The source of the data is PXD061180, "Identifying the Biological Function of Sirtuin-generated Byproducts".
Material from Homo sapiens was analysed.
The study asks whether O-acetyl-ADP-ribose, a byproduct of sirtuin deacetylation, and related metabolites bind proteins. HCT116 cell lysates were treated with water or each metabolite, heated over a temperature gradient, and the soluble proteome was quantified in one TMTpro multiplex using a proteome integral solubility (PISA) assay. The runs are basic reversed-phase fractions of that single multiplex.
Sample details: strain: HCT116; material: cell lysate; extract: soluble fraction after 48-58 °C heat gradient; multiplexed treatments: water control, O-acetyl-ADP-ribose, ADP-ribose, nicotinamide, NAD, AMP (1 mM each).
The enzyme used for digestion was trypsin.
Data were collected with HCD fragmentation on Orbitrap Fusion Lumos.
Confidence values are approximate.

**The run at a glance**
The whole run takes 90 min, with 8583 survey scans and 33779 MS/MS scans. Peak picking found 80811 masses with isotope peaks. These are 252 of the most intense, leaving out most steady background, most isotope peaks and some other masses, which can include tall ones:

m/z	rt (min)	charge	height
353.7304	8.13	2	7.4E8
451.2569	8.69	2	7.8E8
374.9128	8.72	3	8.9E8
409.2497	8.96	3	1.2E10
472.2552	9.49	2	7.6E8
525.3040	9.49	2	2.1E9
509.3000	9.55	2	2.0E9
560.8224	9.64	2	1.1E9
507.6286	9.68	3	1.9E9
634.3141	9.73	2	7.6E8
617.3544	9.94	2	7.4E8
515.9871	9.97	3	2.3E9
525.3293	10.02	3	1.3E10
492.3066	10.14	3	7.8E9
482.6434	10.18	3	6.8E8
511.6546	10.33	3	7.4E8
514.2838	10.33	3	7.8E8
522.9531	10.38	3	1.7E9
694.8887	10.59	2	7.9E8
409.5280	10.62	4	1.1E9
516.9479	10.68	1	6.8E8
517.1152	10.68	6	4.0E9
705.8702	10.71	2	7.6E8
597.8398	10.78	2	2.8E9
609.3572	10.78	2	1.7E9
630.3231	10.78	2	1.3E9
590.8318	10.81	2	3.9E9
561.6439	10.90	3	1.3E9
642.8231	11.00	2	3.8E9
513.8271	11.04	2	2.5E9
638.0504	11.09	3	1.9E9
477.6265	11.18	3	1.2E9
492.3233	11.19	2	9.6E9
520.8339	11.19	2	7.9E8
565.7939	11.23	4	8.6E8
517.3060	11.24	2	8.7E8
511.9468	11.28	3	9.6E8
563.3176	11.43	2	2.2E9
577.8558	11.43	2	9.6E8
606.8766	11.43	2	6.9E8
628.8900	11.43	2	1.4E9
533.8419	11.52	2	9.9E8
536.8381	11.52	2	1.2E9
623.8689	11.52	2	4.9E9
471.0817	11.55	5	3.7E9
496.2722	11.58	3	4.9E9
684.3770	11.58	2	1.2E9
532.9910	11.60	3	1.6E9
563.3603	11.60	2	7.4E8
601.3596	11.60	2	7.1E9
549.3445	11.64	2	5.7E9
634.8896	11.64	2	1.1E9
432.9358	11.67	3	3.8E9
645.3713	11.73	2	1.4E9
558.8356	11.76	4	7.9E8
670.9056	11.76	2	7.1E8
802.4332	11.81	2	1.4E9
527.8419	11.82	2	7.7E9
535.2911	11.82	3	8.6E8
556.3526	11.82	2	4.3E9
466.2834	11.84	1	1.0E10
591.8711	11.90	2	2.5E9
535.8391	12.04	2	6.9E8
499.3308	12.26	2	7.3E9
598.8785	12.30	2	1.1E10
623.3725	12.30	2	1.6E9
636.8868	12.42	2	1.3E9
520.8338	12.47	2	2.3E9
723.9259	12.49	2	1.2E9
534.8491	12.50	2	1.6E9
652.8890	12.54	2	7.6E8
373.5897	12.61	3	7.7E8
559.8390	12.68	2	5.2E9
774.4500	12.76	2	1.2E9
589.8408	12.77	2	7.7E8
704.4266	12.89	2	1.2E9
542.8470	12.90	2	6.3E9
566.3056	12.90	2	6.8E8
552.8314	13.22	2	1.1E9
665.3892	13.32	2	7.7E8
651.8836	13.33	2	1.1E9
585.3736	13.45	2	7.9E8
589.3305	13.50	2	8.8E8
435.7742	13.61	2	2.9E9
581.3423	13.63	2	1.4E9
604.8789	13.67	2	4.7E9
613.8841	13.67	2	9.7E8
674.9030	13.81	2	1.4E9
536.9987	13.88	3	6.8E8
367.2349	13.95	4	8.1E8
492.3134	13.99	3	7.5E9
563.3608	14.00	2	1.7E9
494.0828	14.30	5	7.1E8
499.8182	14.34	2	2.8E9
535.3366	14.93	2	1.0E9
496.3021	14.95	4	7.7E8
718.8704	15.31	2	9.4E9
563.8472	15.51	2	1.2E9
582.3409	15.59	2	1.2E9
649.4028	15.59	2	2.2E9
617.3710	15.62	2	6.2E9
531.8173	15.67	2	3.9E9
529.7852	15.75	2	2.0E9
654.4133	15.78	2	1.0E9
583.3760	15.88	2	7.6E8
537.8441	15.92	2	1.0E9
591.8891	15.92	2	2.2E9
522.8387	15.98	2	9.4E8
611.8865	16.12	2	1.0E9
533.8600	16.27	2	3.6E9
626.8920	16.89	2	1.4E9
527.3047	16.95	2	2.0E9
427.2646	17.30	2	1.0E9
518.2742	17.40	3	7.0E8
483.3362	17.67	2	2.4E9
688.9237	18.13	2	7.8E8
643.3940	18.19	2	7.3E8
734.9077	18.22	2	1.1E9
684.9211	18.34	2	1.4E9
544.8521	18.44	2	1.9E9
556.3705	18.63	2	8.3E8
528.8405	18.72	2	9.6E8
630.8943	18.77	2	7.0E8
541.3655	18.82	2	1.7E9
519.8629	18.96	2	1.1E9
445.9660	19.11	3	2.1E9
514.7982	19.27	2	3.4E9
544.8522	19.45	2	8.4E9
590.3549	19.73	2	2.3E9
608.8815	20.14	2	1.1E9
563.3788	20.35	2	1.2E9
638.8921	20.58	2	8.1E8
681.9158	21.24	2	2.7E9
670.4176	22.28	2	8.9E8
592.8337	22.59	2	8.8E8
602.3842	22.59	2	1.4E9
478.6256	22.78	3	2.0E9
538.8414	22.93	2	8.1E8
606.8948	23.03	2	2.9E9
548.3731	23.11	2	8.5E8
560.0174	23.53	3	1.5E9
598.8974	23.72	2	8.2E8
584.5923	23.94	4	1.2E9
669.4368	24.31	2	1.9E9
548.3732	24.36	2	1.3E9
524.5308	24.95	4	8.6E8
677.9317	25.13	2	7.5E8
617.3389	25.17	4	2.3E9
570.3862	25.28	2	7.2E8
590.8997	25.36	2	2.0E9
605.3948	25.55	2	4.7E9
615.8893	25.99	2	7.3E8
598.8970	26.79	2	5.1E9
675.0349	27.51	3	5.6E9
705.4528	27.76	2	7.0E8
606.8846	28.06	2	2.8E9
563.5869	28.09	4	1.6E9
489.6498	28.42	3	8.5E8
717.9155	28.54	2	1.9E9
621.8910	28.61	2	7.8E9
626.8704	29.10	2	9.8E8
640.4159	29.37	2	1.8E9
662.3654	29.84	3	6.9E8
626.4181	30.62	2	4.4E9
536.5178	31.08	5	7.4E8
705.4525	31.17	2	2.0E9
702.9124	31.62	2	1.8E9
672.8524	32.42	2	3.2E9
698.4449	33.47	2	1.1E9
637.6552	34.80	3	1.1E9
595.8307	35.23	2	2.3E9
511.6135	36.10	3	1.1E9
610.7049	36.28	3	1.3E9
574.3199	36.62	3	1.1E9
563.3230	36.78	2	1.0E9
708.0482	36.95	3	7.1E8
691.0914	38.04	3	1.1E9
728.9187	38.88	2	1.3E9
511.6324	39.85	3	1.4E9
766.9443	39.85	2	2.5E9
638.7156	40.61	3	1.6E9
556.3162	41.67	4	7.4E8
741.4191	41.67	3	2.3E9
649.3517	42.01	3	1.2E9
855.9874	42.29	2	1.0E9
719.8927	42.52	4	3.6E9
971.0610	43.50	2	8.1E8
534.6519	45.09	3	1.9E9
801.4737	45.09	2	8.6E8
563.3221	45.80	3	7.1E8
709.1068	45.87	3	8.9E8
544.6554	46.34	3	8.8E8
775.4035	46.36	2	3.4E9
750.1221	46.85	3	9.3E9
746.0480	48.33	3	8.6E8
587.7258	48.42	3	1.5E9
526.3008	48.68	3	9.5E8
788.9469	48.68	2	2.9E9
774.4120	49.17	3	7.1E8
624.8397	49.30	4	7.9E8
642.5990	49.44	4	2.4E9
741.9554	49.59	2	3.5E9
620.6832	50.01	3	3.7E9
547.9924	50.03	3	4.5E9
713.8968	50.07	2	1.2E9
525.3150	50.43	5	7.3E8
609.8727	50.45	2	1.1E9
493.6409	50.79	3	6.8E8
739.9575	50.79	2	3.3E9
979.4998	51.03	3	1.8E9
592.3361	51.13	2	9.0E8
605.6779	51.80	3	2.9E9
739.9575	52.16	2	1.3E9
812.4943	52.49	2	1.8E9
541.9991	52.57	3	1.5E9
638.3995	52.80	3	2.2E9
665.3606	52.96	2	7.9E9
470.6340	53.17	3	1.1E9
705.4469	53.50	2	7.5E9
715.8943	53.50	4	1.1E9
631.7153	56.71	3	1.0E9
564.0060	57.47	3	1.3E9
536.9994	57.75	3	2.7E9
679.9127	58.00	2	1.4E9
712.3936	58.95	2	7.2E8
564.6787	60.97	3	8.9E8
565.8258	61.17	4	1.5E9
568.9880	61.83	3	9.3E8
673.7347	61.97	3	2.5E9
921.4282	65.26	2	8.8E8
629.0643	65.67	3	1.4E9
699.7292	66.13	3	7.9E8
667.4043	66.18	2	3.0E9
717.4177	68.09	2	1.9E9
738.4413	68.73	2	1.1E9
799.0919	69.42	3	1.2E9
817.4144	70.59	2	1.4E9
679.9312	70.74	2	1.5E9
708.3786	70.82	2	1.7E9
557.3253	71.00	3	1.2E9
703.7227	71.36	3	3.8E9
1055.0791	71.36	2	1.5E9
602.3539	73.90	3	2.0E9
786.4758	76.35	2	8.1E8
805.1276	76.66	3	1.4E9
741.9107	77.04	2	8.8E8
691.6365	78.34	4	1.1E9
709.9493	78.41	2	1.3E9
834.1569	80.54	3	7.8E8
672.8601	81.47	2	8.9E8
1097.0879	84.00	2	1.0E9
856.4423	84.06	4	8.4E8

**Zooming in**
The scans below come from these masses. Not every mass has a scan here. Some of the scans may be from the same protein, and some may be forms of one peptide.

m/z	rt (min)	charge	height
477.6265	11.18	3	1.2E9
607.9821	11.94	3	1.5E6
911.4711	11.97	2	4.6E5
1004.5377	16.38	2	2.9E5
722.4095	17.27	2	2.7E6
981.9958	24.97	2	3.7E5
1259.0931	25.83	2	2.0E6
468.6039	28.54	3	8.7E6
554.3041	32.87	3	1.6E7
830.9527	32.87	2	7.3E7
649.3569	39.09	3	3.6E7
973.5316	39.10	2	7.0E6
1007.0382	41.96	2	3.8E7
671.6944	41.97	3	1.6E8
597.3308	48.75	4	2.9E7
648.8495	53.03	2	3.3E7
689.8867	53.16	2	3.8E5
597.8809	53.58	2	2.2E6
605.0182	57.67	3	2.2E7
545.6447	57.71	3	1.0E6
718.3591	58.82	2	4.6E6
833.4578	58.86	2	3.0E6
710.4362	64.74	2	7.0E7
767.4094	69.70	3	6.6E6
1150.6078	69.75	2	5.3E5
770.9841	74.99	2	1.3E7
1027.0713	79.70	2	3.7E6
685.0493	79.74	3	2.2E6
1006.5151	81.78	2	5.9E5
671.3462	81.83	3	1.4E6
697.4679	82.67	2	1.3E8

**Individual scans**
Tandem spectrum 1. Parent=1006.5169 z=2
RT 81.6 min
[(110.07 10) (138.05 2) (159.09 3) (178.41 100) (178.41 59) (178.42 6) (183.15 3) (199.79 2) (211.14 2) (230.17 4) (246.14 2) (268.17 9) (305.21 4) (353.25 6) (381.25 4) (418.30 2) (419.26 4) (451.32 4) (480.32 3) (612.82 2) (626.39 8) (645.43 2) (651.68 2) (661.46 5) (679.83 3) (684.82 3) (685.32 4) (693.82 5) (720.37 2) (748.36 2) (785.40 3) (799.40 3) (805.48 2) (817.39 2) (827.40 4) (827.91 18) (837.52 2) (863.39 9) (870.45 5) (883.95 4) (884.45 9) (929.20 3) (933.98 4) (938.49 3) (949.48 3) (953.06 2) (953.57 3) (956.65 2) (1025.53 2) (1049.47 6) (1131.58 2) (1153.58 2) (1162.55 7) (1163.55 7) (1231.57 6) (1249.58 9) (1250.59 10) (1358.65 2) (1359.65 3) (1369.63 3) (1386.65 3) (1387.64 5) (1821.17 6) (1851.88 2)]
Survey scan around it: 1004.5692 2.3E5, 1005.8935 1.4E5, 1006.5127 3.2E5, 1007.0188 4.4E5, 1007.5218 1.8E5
Annotated peaks: 246.14 y2 +VQ | 626.39 y6 | 748.36 b4 | 863.39 b5 +D | 1049.47 b6 +W | 1162.55 b7 +L | 1249.58 b8 +S | 1386.65 b9 +H | 693.82 b9 2+ | 827.40 b12 2+ +PLG | 883.95 b13 2+ +I | 1231.57 b8-H2O | 684.82 b9-H2O 2+ | 720.37 a4 | 1358.65 a9 | 110.07 H immonium | 159.09 W immonium | 305.21 whole tag | 1163.55 b7 13C | 1250.59 b8 13C | 1359.65 a9 13C | 1387.64 b9 13C
Best hit: (tmtpro)-PC(cam)GEDWLSHPLGIVQ
Confidence: firm, 99%

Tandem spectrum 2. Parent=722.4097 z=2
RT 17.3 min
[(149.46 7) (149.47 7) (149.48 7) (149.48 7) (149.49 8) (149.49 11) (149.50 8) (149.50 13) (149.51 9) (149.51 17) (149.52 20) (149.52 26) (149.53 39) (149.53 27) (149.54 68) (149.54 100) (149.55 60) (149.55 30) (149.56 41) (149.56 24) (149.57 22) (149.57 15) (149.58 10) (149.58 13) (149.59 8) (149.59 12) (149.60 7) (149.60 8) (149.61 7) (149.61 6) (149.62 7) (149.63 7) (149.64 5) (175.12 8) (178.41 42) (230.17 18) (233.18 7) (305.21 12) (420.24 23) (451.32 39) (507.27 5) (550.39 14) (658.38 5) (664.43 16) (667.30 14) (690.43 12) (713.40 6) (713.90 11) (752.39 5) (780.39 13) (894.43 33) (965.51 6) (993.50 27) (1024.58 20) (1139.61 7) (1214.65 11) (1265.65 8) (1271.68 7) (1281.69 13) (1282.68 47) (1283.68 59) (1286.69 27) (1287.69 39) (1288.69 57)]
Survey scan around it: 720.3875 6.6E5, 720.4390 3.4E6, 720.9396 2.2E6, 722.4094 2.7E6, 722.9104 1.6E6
Annotated peaks: 451.32 y1 +K(tmtpro) | 550.39 y2 +V | 664.43 y3 +N | 1024.58 y6 +SC(cam)L | 420.24 b1 +(tmtpro)-D | 507.27 b2 +S | 667.30 b3 +C(cam) | 780.39 b4 +L | 894.43 b5 +N | 993.50 b6 +V | 752.39 a4 | 965.51 a6 | 713.40 p-H2O 2+ | 713.90 p-NH3 2+ | 305.21 whole tag
Best hit: (tmtpro)-DSC(cam)LNVK(tmtpro)
Confidence: firm, 99%

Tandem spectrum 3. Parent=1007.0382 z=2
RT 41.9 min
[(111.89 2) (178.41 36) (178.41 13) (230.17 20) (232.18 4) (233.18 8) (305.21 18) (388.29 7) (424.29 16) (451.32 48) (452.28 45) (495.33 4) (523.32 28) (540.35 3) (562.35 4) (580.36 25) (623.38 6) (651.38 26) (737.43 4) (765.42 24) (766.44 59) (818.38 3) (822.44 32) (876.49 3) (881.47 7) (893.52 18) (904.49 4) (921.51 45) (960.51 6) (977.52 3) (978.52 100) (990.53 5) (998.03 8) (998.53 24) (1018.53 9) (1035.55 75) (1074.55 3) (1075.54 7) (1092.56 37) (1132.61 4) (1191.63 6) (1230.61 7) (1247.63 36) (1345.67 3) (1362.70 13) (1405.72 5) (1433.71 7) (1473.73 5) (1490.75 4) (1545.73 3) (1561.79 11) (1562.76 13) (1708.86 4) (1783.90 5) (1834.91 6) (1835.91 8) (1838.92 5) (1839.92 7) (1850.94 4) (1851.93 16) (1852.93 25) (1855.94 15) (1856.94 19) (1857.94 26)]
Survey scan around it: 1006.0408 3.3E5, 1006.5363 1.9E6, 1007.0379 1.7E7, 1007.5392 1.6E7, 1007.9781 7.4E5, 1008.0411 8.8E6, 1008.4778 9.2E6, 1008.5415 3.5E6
Annotated peaks: 451.32 y1 +K(tmtpro) | 580.36 y2 +E | 766.44 y3 +W | 881.47 y4 +D | 978.52 y5 +P | 1092.56 y6 +N | 1191.63 y7 +V | 1362.70 y9 +NG | 1490.75 y10 +Q | 1561.79 y11 +A | 452.28 b1 +(tmtpro)-F | 523.32 b2 +A | 651.38 b3 +Q | 765.42 b4 +N | 822.44 b5 +G | 921.51 b6 +V | 1035.55 b7 +N | 1132.61 b8 +P | 1247.63 b9 +D | 1433.71 b10 +W | 1562.76 b11 +E | 562.35 y2-H2O | 960.51 y5-H2O | 1074.55 y6-H2O | 1075.54 y6-NH3 | 1345.67 y9-NH3 | 1473.73 y10-NH3 | 904.49 b6-NH3 | 1018.53 b7-NH3 | 1230.61 b9-NH3 | 1545.73 b11-NH3 | 424.29 a1 | 495.33 a2 | 623.38 a3 | 737.43 a4 | 893.52 a6 | 1405.72 a10 | 998.03 p-H2O 2+ | 998.53 p-NH3 2+ | 305.21 whole tag
Best hit: (tmtpro)-FAQNGVNPDWEK(tmtpro)
Confidence: firm, 99%

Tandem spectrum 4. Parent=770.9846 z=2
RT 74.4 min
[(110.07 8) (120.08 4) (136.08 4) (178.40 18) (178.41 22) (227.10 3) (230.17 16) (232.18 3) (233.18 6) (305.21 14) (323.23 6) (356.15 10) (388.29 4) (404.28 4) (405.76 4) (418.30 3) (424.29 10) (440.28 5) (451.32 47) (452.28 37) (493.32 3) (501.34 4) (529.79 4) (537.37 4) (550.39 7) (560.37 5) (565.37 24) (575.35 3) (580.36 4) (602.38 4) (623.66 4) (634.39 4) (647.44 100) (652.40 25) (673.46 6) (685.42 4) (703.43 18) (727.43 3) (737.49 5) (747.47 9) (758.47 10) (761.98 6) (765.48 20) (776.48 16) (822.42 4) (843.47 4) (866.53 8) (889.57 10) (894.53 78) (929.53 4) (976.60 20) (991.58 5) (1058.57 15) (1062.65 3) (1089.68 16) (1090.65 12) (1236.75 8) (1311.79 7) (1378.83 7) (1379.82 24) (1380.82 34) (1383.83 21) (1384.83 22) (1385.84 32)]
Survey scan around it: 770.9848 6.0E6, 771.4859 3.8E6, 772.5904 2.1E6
Annotated peaks: 451.32 y1 +K(tmtpro) | 550.39 y2 +V | 647.44 y3 +P | 776.48 y4 +E | 889.57 y5 +L | 976.60 y6 +S | 1089.68 y7 +L | 452.28 b1 +(tmtpro)-F | 565.37 b2 +L | 652.40 b3 +S | 765.48 b4 +L | 894.53 b5 +E | 991.58 b6 +P | 1090.65 b7 +V | 758.47 y4-H2O | 634.39 b3-H2O | 747.47 b4-H2O | 424.29 a1 | 537.37 a2 | 737.49 a4 | 866.53 a5 | 1062.65 a7 | 761.98 p-H2O 2+ | 227.10 int(EP) | 120.08 F immonium | 305.21 whole tag
Best hit: (tmtpro)-FLSLEPVK(tmtpro)
Confidence: firm, 99%

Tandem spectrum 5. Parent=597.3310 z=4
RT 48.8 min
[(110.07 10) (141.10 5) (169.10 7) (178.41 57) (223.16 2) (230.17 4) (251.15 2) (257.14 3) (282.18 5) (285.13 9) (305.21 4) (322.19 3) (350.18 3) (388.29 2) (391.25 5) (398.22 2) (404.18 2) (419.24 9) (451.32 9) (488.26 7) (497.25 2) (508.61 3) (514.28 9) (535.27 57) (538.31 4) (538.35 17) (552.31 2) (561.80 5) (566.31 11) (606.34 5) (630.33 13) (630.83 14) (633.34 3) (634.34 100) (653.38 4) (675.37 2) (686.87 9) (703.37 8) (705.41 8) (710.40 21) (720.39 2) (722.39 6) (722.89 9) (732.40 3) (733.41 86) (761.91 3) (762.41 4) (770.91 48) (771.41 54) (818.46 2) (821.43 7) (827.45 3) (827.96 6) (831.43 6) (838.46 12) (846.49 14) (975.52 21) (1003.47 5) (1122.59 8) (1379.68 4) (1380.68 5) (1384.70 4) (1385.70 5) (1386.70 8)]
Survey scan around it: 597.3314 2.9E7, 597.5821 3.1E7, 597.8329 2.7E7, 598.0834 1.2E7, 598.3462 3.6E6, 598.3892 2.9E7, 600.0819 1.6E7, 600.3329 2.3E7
Annotated peaks: 451.32 y1 +K(tmtpro) | 538.35 y2 +S | 653.38 y3 +D | 710.40 y4 +G | 838.46 y5 +Q | 975.52 y6 +H | 488.26 y6 2+ | 1122.59 y7 +F | 561.80 y7 2+ | 630.33 y8 2+ +H | 686.87 y9 2+ +L | 722.39 y10 2+ +A | 770.91 y11 2+ +P | 514.28 y11 3+ | 827.45 y12 2+ +L | 535.27 b2 +(tmtpro)-DD | 634.34 b3 +V | 733.41 b4 +V | 846.49 b5 +L | 821.43 y5-NH3 | 761.91 y11-H2O 2+ | 762.41 y11-NH3 2+ | 606.34 a3 | 705.41 a4 | 141.10 int(PA-CO) | 169.10 int(PA) | 223.16 int(LH-CO) | 251.15 int(LH) | 257.14 int(HF-CO) | 282.18 int(LPA) | 285.13 int(HF) | 322.19 int(ALH) | 398.22 int(LHF) | 419.24 int(PALH) | 566.31 int(PALHF) | 703.37 int(PALHFH) | 110.07 H immonium | 305.21 whole tag | 630.83 y8 2+ 13C | 722.89 y10 2+ 13C | 771.41 y11 2+ 13C
Best hit: (tmtpro)-DDVVLPALHFHQGDSK(tmtpro)
Confidence: firm, 99%

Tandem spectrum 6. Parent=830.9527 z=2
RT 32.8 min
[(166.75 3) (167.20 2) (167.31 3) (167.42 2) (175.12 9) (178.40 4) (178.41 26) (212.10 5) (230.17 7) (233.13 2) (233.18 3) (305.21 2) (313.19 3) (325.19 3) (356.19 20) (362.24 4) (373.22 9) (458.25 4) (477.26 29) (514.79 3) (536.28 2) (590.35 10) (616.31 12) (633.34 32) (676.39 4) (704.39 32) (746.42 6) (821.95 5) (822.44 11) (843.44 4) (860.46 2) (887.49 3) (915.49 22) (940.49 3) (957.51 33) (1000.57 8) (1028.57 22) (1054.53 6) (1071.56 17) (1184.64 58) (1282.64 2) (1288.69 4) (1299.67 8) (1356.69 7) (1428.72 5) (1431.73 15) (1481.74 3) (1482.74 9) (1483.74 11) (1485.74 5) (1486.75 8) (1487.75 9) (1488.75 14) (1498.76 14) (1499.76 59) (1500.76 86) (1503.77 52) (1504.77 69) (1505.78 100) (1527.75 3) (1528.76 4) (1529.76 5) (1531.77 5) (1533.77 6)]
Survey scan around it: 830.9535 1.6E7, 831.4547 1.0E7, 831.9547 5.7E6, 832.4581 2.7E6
Annotated peaks: 175.12 y1 +R | 373.22 y3 +PT | 536.28 y4 +Y | 633.34 y5 +P | 746.42 y6 +I | 860.46 y7 +N | 957.51 y8 +P | 1071.56 y9 +N | 1184.64 y10 +I | 1299.67 y11 +D | 362.24 b1 +(tmtpro)-G | 477.26 b2 +D | 590.35 b3 +I | 704.39 b4 +N | 915.49 b6 +PN | 1028.57 b7 +I | 1288.69 b9 +PY | 356.19 y3-NH3 | 616.31 y5-NH3 | 843.44 y7-NH3 | 940.49 y8-NH3 | 1054.53 y9-NH3 | 1282.64 y11-NH3 | 676.39 a4 | 887.49 a6 | 1000.57 a7 | 821.95 p-H2O 2+ | 822.44 p-NH3 2+ | 325.19 int(INP) | 305.21 whole tag
Best hit: (tmtpro)-GDINPNIPYPTR
Confidence: firm, 99%

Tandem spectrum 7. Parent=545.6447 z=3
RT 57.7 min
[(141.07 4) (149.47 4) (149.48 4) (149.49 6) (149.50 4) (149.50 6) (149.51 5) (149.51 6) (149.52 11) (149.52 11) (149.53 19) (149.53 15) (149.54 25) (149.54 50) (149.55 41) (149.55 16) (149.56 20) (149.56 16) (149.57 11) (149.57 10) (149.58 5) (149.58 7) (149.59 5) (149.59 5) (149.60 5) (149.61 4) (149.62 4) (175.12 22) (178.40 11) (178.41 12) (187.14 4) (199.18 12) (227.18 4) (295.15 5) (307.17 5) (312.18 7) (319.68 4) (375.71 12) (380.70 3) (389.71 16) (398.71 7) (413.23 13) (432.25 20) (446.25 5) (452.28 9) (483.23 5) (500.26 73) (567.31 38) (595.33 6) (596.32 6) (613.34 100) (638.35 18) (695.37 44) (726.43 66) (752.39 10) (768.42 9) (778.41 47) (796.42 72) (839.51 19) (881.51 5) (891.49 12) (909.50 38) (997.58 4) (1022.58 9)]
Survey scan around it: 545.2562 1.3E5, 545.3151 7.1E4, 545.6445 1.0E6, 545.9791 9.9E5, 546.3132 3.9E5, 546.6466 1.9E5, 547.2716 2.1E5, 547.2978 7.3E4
Annotated peaks: 175.12 y1 +R | 312.18 y2 +H | 413.23 y3 +T | 500.26 y4 +S | 613.34 y5 +L | 307.17 y5 2+ | 726.43 y6 +L | 839.51 y7 +L | 997.58 y9 +GT | 452.28 b1 +(tmtpro)-F | 567.31 b2 +D | 638.35 b3 +A | 695.37 b4 +G | 796.42 b5 +T | 909.50 b6 +L | 1022.58 b7 +L | 295.15 y2-NH3 | 483.23 y4-NH3 | 595.33 y5-H2O | 596.32 y5-NH3 | 778.41 b5-H2O | 891.49 b6-H2O | 768.42 a5 | 881.51 a6 | 199.18 int(LL-CO) | 227.18 int(LL)
Best hit: (tmtpro)-FDAGTLLLSTHR
Confidence: firm, 99%

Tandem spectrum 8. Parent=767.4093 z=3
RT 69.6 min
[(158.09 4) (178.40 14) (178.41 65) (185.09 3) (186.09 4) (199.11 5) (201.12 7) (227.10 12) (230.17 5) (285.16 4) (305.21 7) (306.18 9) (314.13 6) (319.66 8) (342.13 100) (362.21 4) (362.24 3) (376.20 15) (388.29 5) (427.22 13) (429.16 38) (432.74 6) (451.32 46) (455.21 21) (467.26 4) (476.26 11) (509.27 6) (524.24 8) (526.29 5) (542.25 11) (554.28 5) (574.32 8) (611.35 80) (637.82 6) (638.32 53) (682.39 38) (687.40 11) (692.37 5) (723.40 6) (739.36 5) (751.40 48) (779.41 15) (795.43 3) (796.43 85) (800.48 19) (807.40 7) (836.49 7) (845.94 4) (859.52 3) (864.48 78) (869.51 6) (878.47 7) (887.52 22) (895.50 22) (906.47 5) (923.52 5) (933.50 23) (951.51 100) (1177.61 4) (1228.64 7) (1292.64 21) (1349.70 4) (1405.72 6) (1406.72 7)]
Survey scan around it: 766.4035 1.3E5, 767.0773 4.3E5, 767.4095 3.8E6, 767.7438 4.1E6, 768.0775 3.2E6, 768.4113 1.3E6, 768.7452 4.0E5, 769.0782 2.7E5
Annotated peaks: 451.32 y1 +K(tmtpro) | 611.35 y2 +C(cam) | 306.18 y2 2+ | 682.39 y3 +A | 796.43 y4 +N | 895.50 y5 +V | 1349.70 y9 | 362.24 b1 +(tmtpro)-G | 509.27 b2 +M(ox) | 638.32 b3 +E | 751.40 b4 +L | 864.48 b5 +L | 951.51 b6 +S | 1177.61 b8 +PE | 1292.64 b9 +D | 1405.72 b10 +L | 779.41 y4-NH3 | 878.47 y5-NH3 | 574.32 b3-CH4SO | 687.40 b4-CH4SO | 800.48 b5-CH4SO | 887.52 b6-CH4SO | 933.50 b6-H2O | 1228.64 b9-CH4SO | 723.40 a4 | 836.49 a5 | 923.52 a6 | 158.09 int(NA-CO) | 185.09 int(SP) | 186.09 int(NA) | 199.11 int(PE-CO) | 201.12 int(LS) | 227.10 int(PE) | 285.16 int(VNA) | 314.13 int(SPE) | 342.13 int(PED) | 427.22 int(LSPE) | 429.16 int(SPED) | 455.21 int(PEDL) | 554.28 int(PEDLV) | 305.21 whole tag | 1406.72 b10 13C
Best hit: (tmtpro)-GM(ox)ELLSPEDLVNAC(cam)K(tmtpro)
Confidence: firm, 99%

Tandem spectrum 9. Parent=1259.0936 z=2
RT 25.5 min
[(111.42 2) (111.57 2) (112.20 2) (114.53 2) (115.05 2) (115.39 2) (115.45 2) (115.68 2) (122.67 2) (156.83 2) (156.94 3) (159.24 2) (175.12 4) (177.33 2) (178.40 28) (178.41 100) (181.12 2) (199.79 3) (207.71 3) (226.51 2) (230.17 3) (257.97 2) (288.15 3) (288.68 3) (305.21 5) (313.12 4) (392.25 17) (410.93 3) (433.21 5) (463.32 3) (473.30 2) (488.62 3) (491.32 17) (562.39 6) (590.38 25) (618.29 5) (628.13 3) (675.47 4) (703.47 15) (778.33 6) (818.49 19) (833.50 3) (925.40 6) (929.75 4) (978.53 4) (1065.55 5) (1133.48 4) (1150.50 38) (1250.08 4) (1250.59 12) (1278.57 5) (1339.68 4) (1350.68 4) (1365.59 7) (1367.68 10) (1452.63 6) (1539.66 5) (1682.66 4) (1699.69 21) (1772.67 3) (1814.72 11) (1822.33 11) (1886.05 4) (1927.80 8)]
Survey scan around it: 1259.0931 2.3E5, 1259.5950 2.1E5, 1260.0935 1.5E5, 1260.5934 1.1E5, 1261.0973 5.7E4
Annotated peaks: 175.12 y1 +R | 433.21 y4 +GSN | 618.29 y6 +NA | 778.33 y7 +C(cam) | 925.40 y8 +F | 1150.50 y10 +PQ | 1278.57 y11 +Q | 1365.59 y12 +S | 1452.63 y13 +S | 1539.66 y14 +S | 1699.69 y15 +C(cam) | 1814.72 y16 +D | 1927.80 y17 +I | 392.25 b1 +(tmtpro)-S | 491.32 b2 +V | 590.38 b3 +V | 703.47 b4 +I | 818.49 b5 +D | 978.53 b6 +C(cam) | 1065.55 b7 +S | 1367.68 b10 +SSQ | 1133.48 y10-NH3 | 1682.66 y15-NH3 | 473.30 b2-H2O | 463.32 a2 | 562.39 a3 | 675.47 a4 | 1339.68 a10 | 1250.08 p-H2O 2+ | 1250.59 p-NH3 2+ | 305.21 whole tag
Best hit: (tmtpro)-SVVIDC(cam)SSSQPQFC(cam)NAGSNR
Confidence: firm, 99%

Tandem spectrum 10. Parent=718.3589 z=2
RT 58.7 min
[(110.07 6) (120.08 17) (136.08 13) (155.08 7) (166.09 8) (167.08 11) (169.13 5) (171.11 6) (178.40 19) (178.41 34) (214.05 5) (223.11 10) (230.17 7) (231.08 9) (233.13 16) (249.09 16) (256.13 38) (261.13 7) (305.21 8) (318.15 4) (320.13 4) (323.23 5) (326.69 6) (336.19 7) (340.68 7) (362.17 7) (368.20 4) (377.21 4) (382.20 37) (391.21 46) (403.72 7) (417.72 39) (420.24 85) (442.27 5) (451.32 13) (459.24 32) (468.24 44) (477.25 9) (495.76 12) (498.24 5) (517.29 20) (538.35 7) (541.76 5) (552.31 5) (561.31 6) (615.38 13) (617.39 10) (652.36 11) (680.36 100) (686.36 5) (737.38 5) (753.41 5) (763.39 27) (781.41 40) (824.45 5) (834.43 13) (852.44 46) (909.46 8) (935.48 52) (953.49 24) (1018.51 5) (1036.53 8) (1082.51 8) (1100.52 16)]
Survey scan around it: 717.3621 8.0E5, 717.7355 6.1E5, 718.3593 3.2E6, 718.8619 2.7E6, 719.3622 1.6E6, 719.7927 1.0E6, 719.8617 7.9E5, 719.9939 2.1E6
Annotated peaks: 166.09 y1 +F | 223.11 y2 +G | 336.19 y3 +I | 420.24 b1 +(tmtpro)-D | 517.29 b2 +P | 680.36 b3 +Y | 781.41 b4 +T | 852.44 b5 +A | 953.49 b6 +T | 1100.52 b7 +M(ox) | 763.39 b4-H2O | 834.43 b5-H2O | 935.48 b6-H2O | 1036.53 b7-CH4SO | 1082.51 b7-H2O | 652.36 a3 | 753.41 a4 | 824.45 a5 | 686.36 p-CH4SO 2+ | 171.11 int(IG) | 231.08 int(TM(ox)-H2O) | 233.13 int(M(ox)I-CO) | 249.09 int(TM(ox)) | 261.13 int(M(ox)I) | 318.15 int(M(ox)IG) | 320.13 int(ATM(ox)) | 362.17 int(PYT) | 120.08 F immonium | 136.08 Y immonium | 305.21 whole tag
Best hit: (tmtpro)-DPYTATM(ox)IGF
Confidence: firm, 99%

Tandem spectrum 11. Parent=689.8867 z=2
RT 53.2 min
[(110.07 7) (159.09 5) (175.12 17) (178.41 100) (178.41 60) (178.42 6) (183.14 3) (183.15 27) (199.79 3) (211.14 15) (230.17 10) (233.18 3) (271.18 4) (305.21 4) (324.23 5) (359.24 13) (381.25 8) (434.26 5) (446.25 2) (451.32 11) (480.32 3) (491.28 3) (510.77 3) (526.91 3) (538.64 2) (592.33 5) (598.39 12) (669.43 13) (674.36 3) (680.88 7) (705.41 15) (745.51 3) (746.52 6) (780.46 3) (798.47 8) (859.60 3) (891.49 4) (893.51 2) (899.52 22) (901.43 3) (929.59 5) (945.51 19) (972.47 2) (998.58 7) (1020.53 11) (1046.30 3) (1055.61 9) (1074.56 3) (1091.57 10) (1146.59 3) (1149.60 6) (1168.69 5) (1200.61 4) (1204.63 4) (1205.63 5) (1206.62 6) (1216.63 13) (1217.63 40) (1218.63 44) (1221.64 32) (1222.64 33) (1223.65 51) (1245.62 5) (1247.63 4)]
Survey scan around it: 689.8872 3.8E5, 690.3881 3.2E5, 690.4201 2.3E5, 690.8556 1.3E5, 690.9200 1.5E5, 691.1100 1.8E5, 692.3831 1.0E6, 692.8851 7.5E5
Annotated peaks: 175.12 y1 +R | 359.24 y3 +AL | 674.36 y5 +WE | 945.51 y8 +GTL | 434.26 b1 +(tmtpro)-E | 491.28 b2 +G | 592.33 b3 +T | 705.41 b4 +L | 891.49 b5 +W | 1020.53 b6 +E | 1091.57 b7 +A | 271.18 y2-NH3 | 680.88 p-H2O 2+ | 159.09 W immonium | 305.21 whole tag
Best hit: (tmtpro)-EGTLWEALR
Confidence: firm, 99%

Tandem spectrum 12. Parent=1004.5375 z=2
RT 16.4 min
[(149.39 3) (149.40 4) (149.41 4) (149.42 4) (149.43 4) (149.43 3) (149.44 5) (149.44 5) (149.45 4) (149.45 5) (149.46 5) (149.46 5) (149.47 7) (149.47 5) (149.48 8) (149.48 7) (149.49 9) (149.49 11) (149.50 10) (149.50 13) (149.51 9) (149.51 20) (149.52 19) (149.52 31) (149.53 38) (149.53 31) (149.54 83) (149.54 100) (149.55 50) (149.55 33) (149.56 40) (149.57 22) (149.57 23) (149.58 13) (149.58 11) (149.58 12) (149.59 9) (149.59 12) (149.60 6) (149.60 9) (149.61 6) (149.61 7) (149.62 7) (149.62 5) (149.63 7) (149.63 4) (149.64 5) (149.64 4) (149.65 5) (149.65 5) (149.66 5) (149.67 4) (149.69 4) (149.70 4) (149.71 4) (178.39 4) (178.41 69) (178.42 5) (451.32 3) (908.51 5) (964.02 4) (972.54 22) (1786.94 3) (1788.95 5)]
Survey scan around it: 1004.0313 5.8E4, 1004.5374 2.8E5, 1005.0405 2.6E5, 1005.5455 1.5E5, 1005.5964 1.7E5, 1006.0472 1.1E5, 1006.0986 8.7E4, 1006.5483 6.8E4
Annotated peaks: 451.32 y1 +K(tmtpro) | 908.51 y5 | 972.54 p-CH4SO 2+
Best hit: (tmtpro)-M(ox)GVYETVNQNTK(tmtpro)
Confidence: speculative, 25%

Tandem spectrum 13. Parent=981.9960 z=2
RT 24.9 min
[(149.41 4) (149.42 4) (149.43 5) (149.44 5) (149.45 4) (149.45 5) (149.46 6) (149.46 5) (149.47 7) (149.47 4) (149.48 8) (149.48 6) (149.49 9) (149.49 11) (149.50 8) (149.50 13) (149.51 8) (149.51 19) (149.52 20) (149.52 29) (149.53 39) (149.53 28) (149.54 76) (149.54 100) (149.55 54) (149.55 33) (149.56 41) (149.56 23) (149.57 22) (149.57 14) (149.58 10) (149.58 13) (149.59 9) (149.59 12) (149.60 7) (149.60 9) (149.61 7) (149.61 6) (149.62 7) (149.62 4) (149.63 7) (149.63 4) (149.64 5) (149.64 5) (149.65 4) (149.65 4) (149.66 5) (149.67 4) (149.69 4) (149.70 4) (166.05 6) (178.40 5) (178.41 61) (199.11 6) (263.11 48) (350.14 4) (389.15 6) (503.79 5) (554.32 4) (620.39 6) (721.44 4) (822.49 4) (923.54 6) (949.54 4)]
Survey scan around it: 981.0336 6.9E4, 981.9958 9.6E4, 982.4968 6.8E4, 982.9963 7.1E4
Annotated peaks: 166.05 y1 +M(ox) | 263.11 y2 +P | 350.14 y3 +S | 620.39 b3 +(tmtpro)-TTI | 721.44 b4 +T | 822.49 b5 +T | 923.54 b6 +T | 199.11 y2-CH4SO | 389.15 y4-H2O
Best hit: (tmtpro)-TTITTTTTSSSGLGSPM(ox)
Confidence: fair, 65%

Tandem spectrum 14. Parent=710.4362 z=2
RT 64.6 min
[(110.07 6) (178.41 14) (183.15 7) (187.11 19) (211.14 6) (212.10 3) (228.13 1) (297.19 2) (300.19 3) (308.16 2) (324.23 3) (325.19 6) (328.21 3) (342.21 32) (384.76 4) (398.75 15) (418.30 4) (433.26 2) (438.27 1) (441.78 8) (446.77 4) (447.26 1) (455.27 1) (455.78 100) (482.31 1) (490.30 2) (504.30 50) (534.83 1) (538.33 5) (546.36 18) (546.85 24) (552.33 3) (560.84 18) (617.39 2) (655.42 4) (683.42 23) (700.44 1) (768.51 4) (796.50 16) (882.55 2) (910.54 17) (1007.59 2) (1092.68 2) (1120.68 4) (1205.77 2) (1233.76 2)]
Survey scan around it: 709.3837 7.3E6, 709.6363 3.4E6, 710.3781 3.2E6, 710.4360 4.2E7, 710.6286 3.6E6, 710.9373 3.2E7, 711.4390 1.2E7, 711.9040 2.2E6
Annotated peaks: 187.11 y2 +PA | 300.19 y3 +L | 418.30 b1 +(tmtpro)-L | 546.36 b2 +Q | 683.42 b3 +H | 796.50 b4 +I | 910.54 b5 +N | 455.78 b5 2+ | 1007.59 b6 +P | 504.30 b6 2+ | 1120.68 b7 +L | 560.84 b7 2+ | 1233.76 b8 +L | 617.39 b8 2+ | 446.77 b5-H2O 2+ | 447.26 b5-NH3 2+ | 552.33 b7-NH3 2+ | 655.42 a3 | 768.51 a4 | 882.55 a5 | 1092.68 a7 | 1205.77 a8 | 183.15 int(PL-CO) | 211.14 int(PL) | 212.10 int(NP) | 228.13 int(IN) | 324.23 int(PLL) | 325.19 int(INP) | 438.27 int(INPL) | 110.07 H immonium
Best hit: (tmtpro)-LQHINPLLPA
Confidence: firm, 99%

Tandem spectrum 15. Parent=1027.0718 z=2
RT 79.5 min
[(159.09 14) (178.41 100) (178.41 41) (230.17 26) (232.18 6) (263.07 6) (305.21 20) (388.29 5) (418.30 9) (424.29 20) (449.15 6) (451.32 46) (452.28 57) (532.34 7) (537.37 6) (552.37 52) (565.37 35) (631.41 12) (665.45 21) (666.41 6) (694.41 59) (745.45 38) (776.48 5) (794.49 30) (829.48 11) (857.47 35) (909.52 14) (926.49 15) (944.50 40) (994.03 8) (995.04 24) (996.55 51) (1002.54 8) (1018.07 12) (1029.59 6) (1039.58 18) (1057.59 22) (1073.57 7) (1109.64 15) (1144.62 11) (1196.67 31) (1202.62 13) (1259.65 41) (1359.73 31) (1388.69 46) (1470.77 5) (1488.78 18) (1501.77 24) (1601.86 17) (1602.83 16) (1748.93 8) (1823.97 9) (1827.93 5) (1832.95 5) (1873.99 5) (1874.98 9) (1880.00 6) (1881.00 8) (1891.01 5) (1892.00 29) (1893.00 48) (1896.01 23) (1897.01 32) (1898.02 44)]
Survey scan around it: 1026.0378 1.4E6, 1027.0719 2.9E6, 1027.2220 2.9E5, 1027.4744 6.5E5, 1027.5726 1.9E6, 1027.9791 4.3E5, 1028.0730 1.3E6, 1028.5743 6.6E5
Annotated peaks: 451.32 y1 +K(tmtpro) | 552.37 y2 +T | 665.45 y3 +I | 794.49 y4 +E | 909.52 y5 +D | 996.55 y6 +S | 1109.64 y7 +I | 1196.67 y8 +S | 1359.73 y9 +Y | 1488.78 y10 +E | 1601.86 y11 +L | 452.28 b1 +(tmtpro)-F | 565.37 b2 +L | 694.41 b3 +E | 857.47 b4 +Y | 944.50 b5 +S | 1057.59 b6 +I | 1144.62 b7 +S | 1259.65 b8 +D | 1388.69 b9 +E | 1501.77 b10 +I | 1602.83 b11 +T | 776.48 y4-H2O | 1470.77 y10-H2O | 926.49 b5-H2O | 1039.58 b6-H2O | 424.29 a1 | 537.37 a2 | 666.41 a3 | 829.48 a4 | 1029.59 a6 | 1018.07 p-H2O 2+ | 305.21 whole tag
Best hit: (tmtpro)-FLEYSISDEITK(tmtpro)
Confidence: firm, 99%

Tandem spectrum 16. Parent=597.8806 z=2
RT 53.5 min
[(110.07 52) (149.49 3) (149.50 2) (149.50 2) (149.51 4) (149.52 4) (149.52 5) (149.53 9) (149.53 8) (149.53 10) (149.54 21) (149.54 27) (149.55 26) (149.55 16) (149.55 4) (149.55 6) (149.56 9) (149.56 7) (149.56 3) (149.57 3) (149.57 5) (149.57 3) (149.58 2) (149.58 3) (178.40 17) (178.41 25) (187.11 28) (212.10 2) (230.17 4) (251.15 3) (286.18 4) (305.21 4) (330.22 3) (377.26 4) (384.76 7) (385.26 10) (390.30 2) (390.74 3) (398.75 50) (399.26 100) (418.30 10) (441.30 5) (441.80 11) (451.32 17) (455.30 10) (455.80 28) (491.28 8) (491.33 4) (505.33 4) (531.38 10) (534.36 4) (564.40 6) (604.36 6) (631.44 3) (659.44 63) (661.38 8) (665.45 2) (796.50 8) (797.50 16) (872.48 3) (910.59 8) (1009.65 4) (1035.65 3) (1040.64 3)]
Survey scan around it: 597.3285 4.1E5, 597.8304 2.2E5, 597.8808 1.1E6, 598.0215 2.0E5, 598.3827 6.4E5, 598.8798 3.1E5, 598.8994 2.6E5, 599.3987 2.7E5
Annotated peaks: 187.11 y2 +PA | 286.18 y3 +V | 418.30 b1 +(tmtpro)-I | 531.38 b2 +I | 659.44 b3 +Q | 796.50 b4 +H | 398.75 b4 2+ | 455.30 b5 2+ +L | 390.30 a1 | 631.44 a3 | 251.15 int(HL) | 110.07 H immonium | 305.21 whole tag
Best hit: (tmtpro)-IIQHLVPA
Confidence: good, 95%

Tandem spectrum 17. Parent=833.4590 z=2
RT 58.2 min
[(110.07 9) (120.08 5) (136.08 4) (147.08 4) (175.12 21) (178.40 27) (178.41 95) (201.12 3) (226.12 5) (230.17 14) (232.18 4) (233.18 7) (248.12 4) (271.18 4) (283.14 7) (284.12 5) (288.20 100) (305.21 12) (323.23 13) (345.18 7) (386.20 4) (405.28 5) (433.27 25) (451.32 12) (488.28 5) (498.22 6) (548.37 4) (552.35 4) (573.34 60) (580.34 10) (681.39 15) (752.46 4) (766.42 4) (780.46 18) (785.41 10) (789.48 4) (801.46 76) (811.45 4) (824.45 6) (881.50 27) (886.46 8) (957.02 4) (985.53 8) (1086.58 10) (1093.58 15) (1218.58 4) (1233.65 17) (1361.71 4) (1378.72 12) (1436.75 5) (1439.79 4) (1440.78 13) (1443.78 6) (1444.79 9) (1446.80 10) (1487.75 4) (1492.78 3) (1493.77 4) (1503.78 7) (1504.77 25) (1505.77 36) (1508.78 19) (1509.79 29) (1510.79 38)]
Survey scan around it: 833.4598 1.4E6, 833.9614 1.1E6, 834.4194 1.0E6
Annotated peaks: 175.12 y1 +R | 288.20 y2 +L | 573.34 y5 +GID | 785.41 y7 +PD | 886.46 y8 +T | 985.53 y9 +V | 1086.58 y10 +T | 1233.65 y11 +F | 433.27 b1 +(tmtpro)-Q | 580.34 b2 +F | 681.39 b3 +T | 780.46 b4 +V | 881.50 b5 +T | 1093.58 b7 +PD | 1378.72 b10 +GID | 271.18 y2-NH3 | 386.20 y3-NH3 | 405.28 a1 | 552.35 a2 | 752.46 a4 | 824.45 p-H2O 2+ | 201.12 int(TV) | 498.22 int(PDGID) | 120.08 F immonium | 305.21 whole tag
Best hit: (tmtpro)-QFTVTPDGIDLR
Confidence: firm, 99%

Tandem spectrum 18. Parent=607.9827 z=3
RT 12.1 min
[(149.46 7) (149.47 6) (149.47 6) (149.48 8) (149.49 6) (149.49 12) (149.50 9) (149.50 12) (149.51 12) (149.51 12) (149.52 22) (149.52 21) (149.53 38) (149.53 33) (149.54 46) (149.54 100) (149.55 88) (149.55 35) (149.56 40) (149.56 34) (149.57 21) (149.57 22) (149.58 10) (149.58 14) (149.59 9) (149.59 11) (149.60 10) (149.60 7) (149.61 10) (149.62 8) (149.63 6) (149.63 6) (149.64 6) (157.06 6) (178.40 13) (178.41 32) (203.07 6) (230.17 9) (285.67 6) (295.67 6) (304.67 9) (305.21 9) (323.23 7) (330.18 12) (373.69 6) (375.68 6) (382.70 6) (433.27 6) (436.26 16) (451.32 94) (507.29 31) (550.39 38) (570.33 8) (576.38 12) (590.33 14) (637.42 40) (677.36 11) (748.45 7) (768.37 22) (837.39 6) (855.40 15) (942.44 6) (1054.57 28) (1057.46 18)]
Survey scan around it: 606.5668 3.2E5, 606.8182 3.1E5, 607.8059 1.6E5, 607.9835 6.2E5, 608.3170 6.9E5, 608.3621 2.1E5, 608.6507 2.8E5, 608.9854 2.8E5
Annotated peaks: 451.32 y1 +K(tmtpro) | 550.39 y2 +V | 637.42 y3 +S | 1054.57 y7 | 436.26 b1 +(tmtpro)-M | 507.29 b2 +A | 768.37 b4 +TC(cam) | 855.40 b5 +S | 942.44 b6 +S | 1057.46 b7 +D | 748.45 y4-NH3 | 590.33 b3-H2O | 837.39 b5-H2O | 305.21 whole tag
Best hit: (tmtpro)-MATC(cam)SSDQSVK(tmtpro)
Confidence: firm, 99%

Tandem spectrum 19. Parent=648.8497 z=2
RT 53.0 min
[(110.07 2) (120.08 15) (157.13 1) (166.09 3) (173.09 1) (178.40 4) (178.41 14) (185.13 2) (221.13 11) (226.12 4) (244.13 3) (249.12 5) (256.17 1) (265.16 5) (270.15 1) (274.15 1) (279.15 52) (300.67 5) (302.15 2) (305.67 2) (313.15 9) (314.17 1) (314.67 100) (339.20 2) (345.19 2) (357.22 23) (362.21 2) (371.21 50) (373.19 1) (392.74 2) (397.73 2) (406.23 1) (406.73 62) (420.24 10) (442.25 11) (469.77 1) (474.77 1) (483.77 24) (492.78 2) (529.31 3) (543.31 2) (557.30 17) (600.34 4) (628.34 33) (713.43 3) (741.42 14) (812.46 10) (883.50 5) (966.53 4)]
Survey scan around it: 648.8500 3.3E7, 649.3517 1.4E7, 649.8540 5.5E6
Annotated peaks: 166.09 y1 +F | 313.15 y2 +F | 420.24 b1 +(tmtpro)-D | 557.30 b2 +H | 628.34 b3 +A | 741.42 b4 +I | 371.21 b4 2+ | 812.46 b5 +A | 406.73 b5 2+ | 883.50 b6 +A | 442.25 b6 2+ | 492.78 b7 2+ +T | 362.21 b4-H2O 2+ | 397.73 b5-H2O 2+ | 966.53 b7-H2O | 483.77 b7-H2O 2+ | 529.31 a2 | 600.34 a3 | 713.43 a4 | 157.13 int(AI-CO) | 173.09 int(AT) | 185.13 int(AI) | 221.13 int(TF-CO) | 226.12 int(AAT-H2O) | 244.13 int(AAT) | 249.12 int(TF) | 256.17 int(AIA) | 110.07 H immonium | 120.08 F immonium
Best hit: (tmtpro)-DHAIAATFF
Confidence: firm, 99%

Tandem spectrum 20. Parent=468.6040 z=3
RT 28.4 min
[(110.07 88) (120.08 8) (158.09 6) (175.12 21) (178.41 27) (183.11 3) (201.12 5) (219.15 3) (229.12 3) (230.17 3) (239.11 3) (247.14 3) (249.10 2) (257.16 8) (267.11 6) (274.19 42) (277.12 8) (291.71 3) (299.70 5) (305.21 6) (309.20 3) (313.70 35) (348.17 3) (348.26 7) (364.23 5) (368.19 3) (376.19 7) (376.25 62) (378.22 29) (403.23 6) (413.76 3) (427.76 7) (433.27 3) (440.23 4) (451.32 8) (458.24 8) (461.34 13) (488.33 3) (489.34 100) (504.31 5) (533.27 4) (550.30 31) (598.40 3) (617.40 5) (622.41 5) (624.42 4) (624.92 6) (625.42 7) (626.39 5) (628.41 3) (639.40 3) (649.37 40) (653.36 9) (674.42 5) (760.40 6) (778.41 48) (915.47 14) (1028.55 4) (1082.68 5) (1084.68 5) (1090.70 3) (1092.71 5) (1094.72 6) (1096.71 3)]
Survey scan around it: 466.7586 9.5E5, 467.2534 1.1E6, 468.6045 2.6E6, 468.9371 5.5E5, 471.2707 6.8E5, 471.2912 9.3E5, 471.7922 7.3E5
Annotated peaks: 175.12 y1 +R | 274.19 y2 +V | 403.23 y3 +E | 550.30 y4 +F | 649.37 y5 +V | 778.41 y6 +E | 915.47 y7 +H | 458.24 y7 2+ | 1028.55 y8 +I | 376.25 b1 +(tmtpro)-A | 489.34 b2 +I | 626.39 b3 +H | 313.70 b3 2+ | 378.22 b4 2+ +E | 427.76 b5 2+ +V | 158.09 y1-NH3 | 257.16 y2-NH3 | 533.27 y4-NH3 | 760.40 y6-H2O | 348.26 a1 | 461.34 a2 | 598.40 a3 | 201.12 int(EV-CO) | 219.15 int(VF-CO) | 229.12 int(EV) | 239.11 int(HE-CO) | 247.14 int(VF) | 249.10 int(HE-H2O) | 267.11 int(HE) | 277.12 int(FE) | 376.19 int(EVF) | 110.07 H immonium | 120.08 F immonium | 305.21 whole tag
Best hit: (tmtpro)-AIHEVFEVR
Confidence: firm, 99%

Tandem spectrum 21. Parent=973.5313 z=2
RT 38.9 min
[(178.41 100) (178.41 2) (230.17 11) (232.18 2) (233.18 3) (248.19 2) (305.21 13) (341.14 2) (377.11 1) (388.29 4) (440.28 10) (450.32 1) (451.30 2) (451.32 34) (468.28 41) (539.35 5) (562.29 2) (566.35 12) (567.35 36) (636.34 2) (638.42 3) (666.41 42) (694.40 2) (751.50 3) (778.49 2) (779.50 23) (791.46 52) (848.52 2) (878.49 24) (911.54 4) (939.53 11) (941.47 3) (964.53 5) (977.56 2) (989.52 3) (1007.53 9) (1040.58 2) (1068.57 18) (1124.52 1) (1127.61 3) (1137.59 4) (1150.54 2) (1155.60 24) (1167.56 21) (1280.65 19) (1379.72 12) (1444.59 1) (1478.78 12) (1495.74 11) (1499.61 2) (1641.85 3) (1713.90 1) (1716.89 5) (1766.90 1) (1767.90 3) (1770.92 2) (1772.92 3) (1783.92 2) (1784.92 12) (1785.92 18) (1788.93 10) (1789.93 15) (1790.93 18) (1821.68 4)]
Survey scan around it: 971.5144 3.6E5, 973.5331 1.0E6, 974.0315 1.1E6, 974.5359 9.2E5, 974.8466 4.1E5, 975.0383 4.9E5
Annotated peaks: 451.32 y1 +K(tmtpro) | 566.35 y2 +D | 694.40 y3 +Q | 791.46 y4 +P | 878.49 y5 +S | 1007.53 y6 +E | 1167.56 y7 +C(cam) | 1280.65 y8 +L | 1379.72 y9 +V | 1478.78 y10 +V | 468.28 b1 +(tmtpro)-Y | 567.35 b2 +V | 666.41 b3 +V | 779.50 b4 +L | 939.53 b5 +C(cam) | 1068.57 b6 +E | 1155.60 b7 +S | 1495.74 b10 +PQD | 989.52 y6-H2O | 1150.54 y7-NH3 | 1137.59 b7-H2O | 440.28 a1 | 539.35 a2 | 638.42 a3 | 751.50 a4 | 911.54 a5 | 1040.58 a6 | 1127.61 a7 | 964.53 p-H2O 2+ | 341.14 int(PQD) | 377.11 int(C(cam)ES) | 305.21 whole tag
Best hit: (tmtpro)-YVVLC(cam)ESPQDK(tmtpro)
Confidence: firm, 99%

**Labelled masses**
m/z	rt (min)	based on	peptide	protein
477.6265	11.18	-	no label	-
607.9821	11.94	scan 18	(tmtpro)-MATC(cam)SSDQSVK(tmtpro)	SEH1L
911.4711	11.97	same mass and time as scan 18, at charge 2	(tmtpro)-MATC(cam)SSDQSVK(tmtpro)	SEH1L
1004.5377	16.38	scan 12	(tmtpro)-M(ox)GVYETVNQNTK(tmtpro) (only a guess)	MCMBP, if the peptide is right
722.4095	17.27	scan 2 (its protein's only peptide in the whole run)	(tmtpro)-DSC(cam)LNVK(tmtpro)	VWA5A (rests on one peptide)
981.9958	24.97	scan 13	(tmtpro)-TTITTTTTSSSGLGSPM(ox) (uncertain)	MYADM, if the peptide is right
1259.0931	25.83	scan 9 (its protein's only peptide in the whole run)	(tmtpro)-SVVIDC(cam)SSSQPQFC(cam)NAGSNR	C17orf75 (rests on one peptide)
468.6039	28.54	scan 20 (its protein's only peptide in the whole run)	(tmtpro)-AIHEVFEVR	RRAGD (rests on one peptide)
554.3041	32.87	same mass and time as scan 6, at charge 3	(tmtpro)-GDINPNIPYPTR	CPT1A
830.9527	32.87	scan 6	(tmtpro)-GDINPNIPYPTR	CPT1A
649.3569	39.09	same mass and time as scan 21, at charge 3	(tmtpro)-YVVLC(cam)ESPQDK(tmtpro)	TBC1D15
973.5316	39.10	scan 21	(tmtpro)-YVVLC(cam)ESPQDK(tmtpro)	TBC1D15
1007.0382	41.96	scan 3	(tmtpro)-FAQNGVNPDWEK(tmtpro)	MCMBP
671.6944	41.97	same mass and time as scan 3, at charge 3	(tmtpro)-FAQNGVNPDWEK(tmtpro)	MCMBP
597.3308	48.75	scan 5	(tmtpro)-DDVVLPALHFHQGDSK(tmtpro)	TBC1D15
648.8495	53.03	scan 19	(tmtpro)-DHAIAATFF	MYADM
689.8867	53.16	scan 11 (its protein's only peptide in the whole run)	(tmtpro)-EGTLWEALR	KDM8 (rests on one peptide)
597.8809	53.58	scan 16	(tmtpro)-IIQHLVPA	MCMBP
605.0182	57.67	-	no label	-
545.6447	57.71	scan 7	(tmtpro)-FDAGTLLLSTHR	VPS36
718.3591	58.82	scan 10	(tmtpro)-DPYTATM(ox)IGF	TBC1D15
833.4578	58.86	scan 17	(tmtpro)-QFTVTPDGIDLR	CPT1A
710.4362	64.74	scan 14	(tmtpro)-LQHINPLLPA	MCMBP
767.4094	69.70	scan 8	(tmtpro)-GM(ox)ELLSPEDLVNAC(cam)K(tmtpro)	VPS36
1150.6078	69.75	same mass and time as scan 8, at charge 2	(tmtpro)-GM(ox)ELLSPEDLVNAC(cam)K(tmtpro)	VPS36
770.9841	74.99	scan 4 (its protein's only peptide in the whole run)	(tmtpro)-FLSLEPVK(tmtpro)	CCND1 (rests on one peptide)
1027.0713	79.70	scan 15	(tmtpro)-FLEYSISDEITK(tmtpro)	MCMBP
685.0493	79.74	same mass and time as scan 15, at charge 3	(tmtpro)-FLEYSISDEITK(tmtpro)	MCMBP
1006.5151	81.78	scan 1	(tmtpro)-PC(cam)GEDWLSHPLGIVQ	MCMBP
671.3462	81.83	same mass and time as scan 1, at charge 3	(tmtpro)-PC(cam)GEDWLSHPLGIVQ	MCMBP
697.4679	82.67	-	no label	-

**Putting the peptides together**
- Scans 1, 3, 14, 15 and 16: 5 peptides of Mini-chromosome maintenance complex-binding protein (MCMBP, Q9BTE3). These scans cover residues 2-16, 19-30, 315-324, 409-416 and 560-571 of its 642 residues. Scan 12 may belong here too.
- Scans 5, 10 and 21: 3 peptides of TBC1 domain family member 15 (TBC1D15, Q8TC07). These scans cover residues 156-171, 180-190 and 241-250 of its 691 residues.
- Scans 6 and 17: 2 peptides of Carnitine O-palmitoyltransferase 1, liver isoform (CPT1A, P50416). These scans cover residues 11-22 and 506-517 of its 773 residues.
- Scans 7 and 8: 2 peptides of Vacuolar protein-sorting-associated protein 36 (VPS36, Q86VN1). These scans cover residues 35-46 and 278-292 of its 386 residues.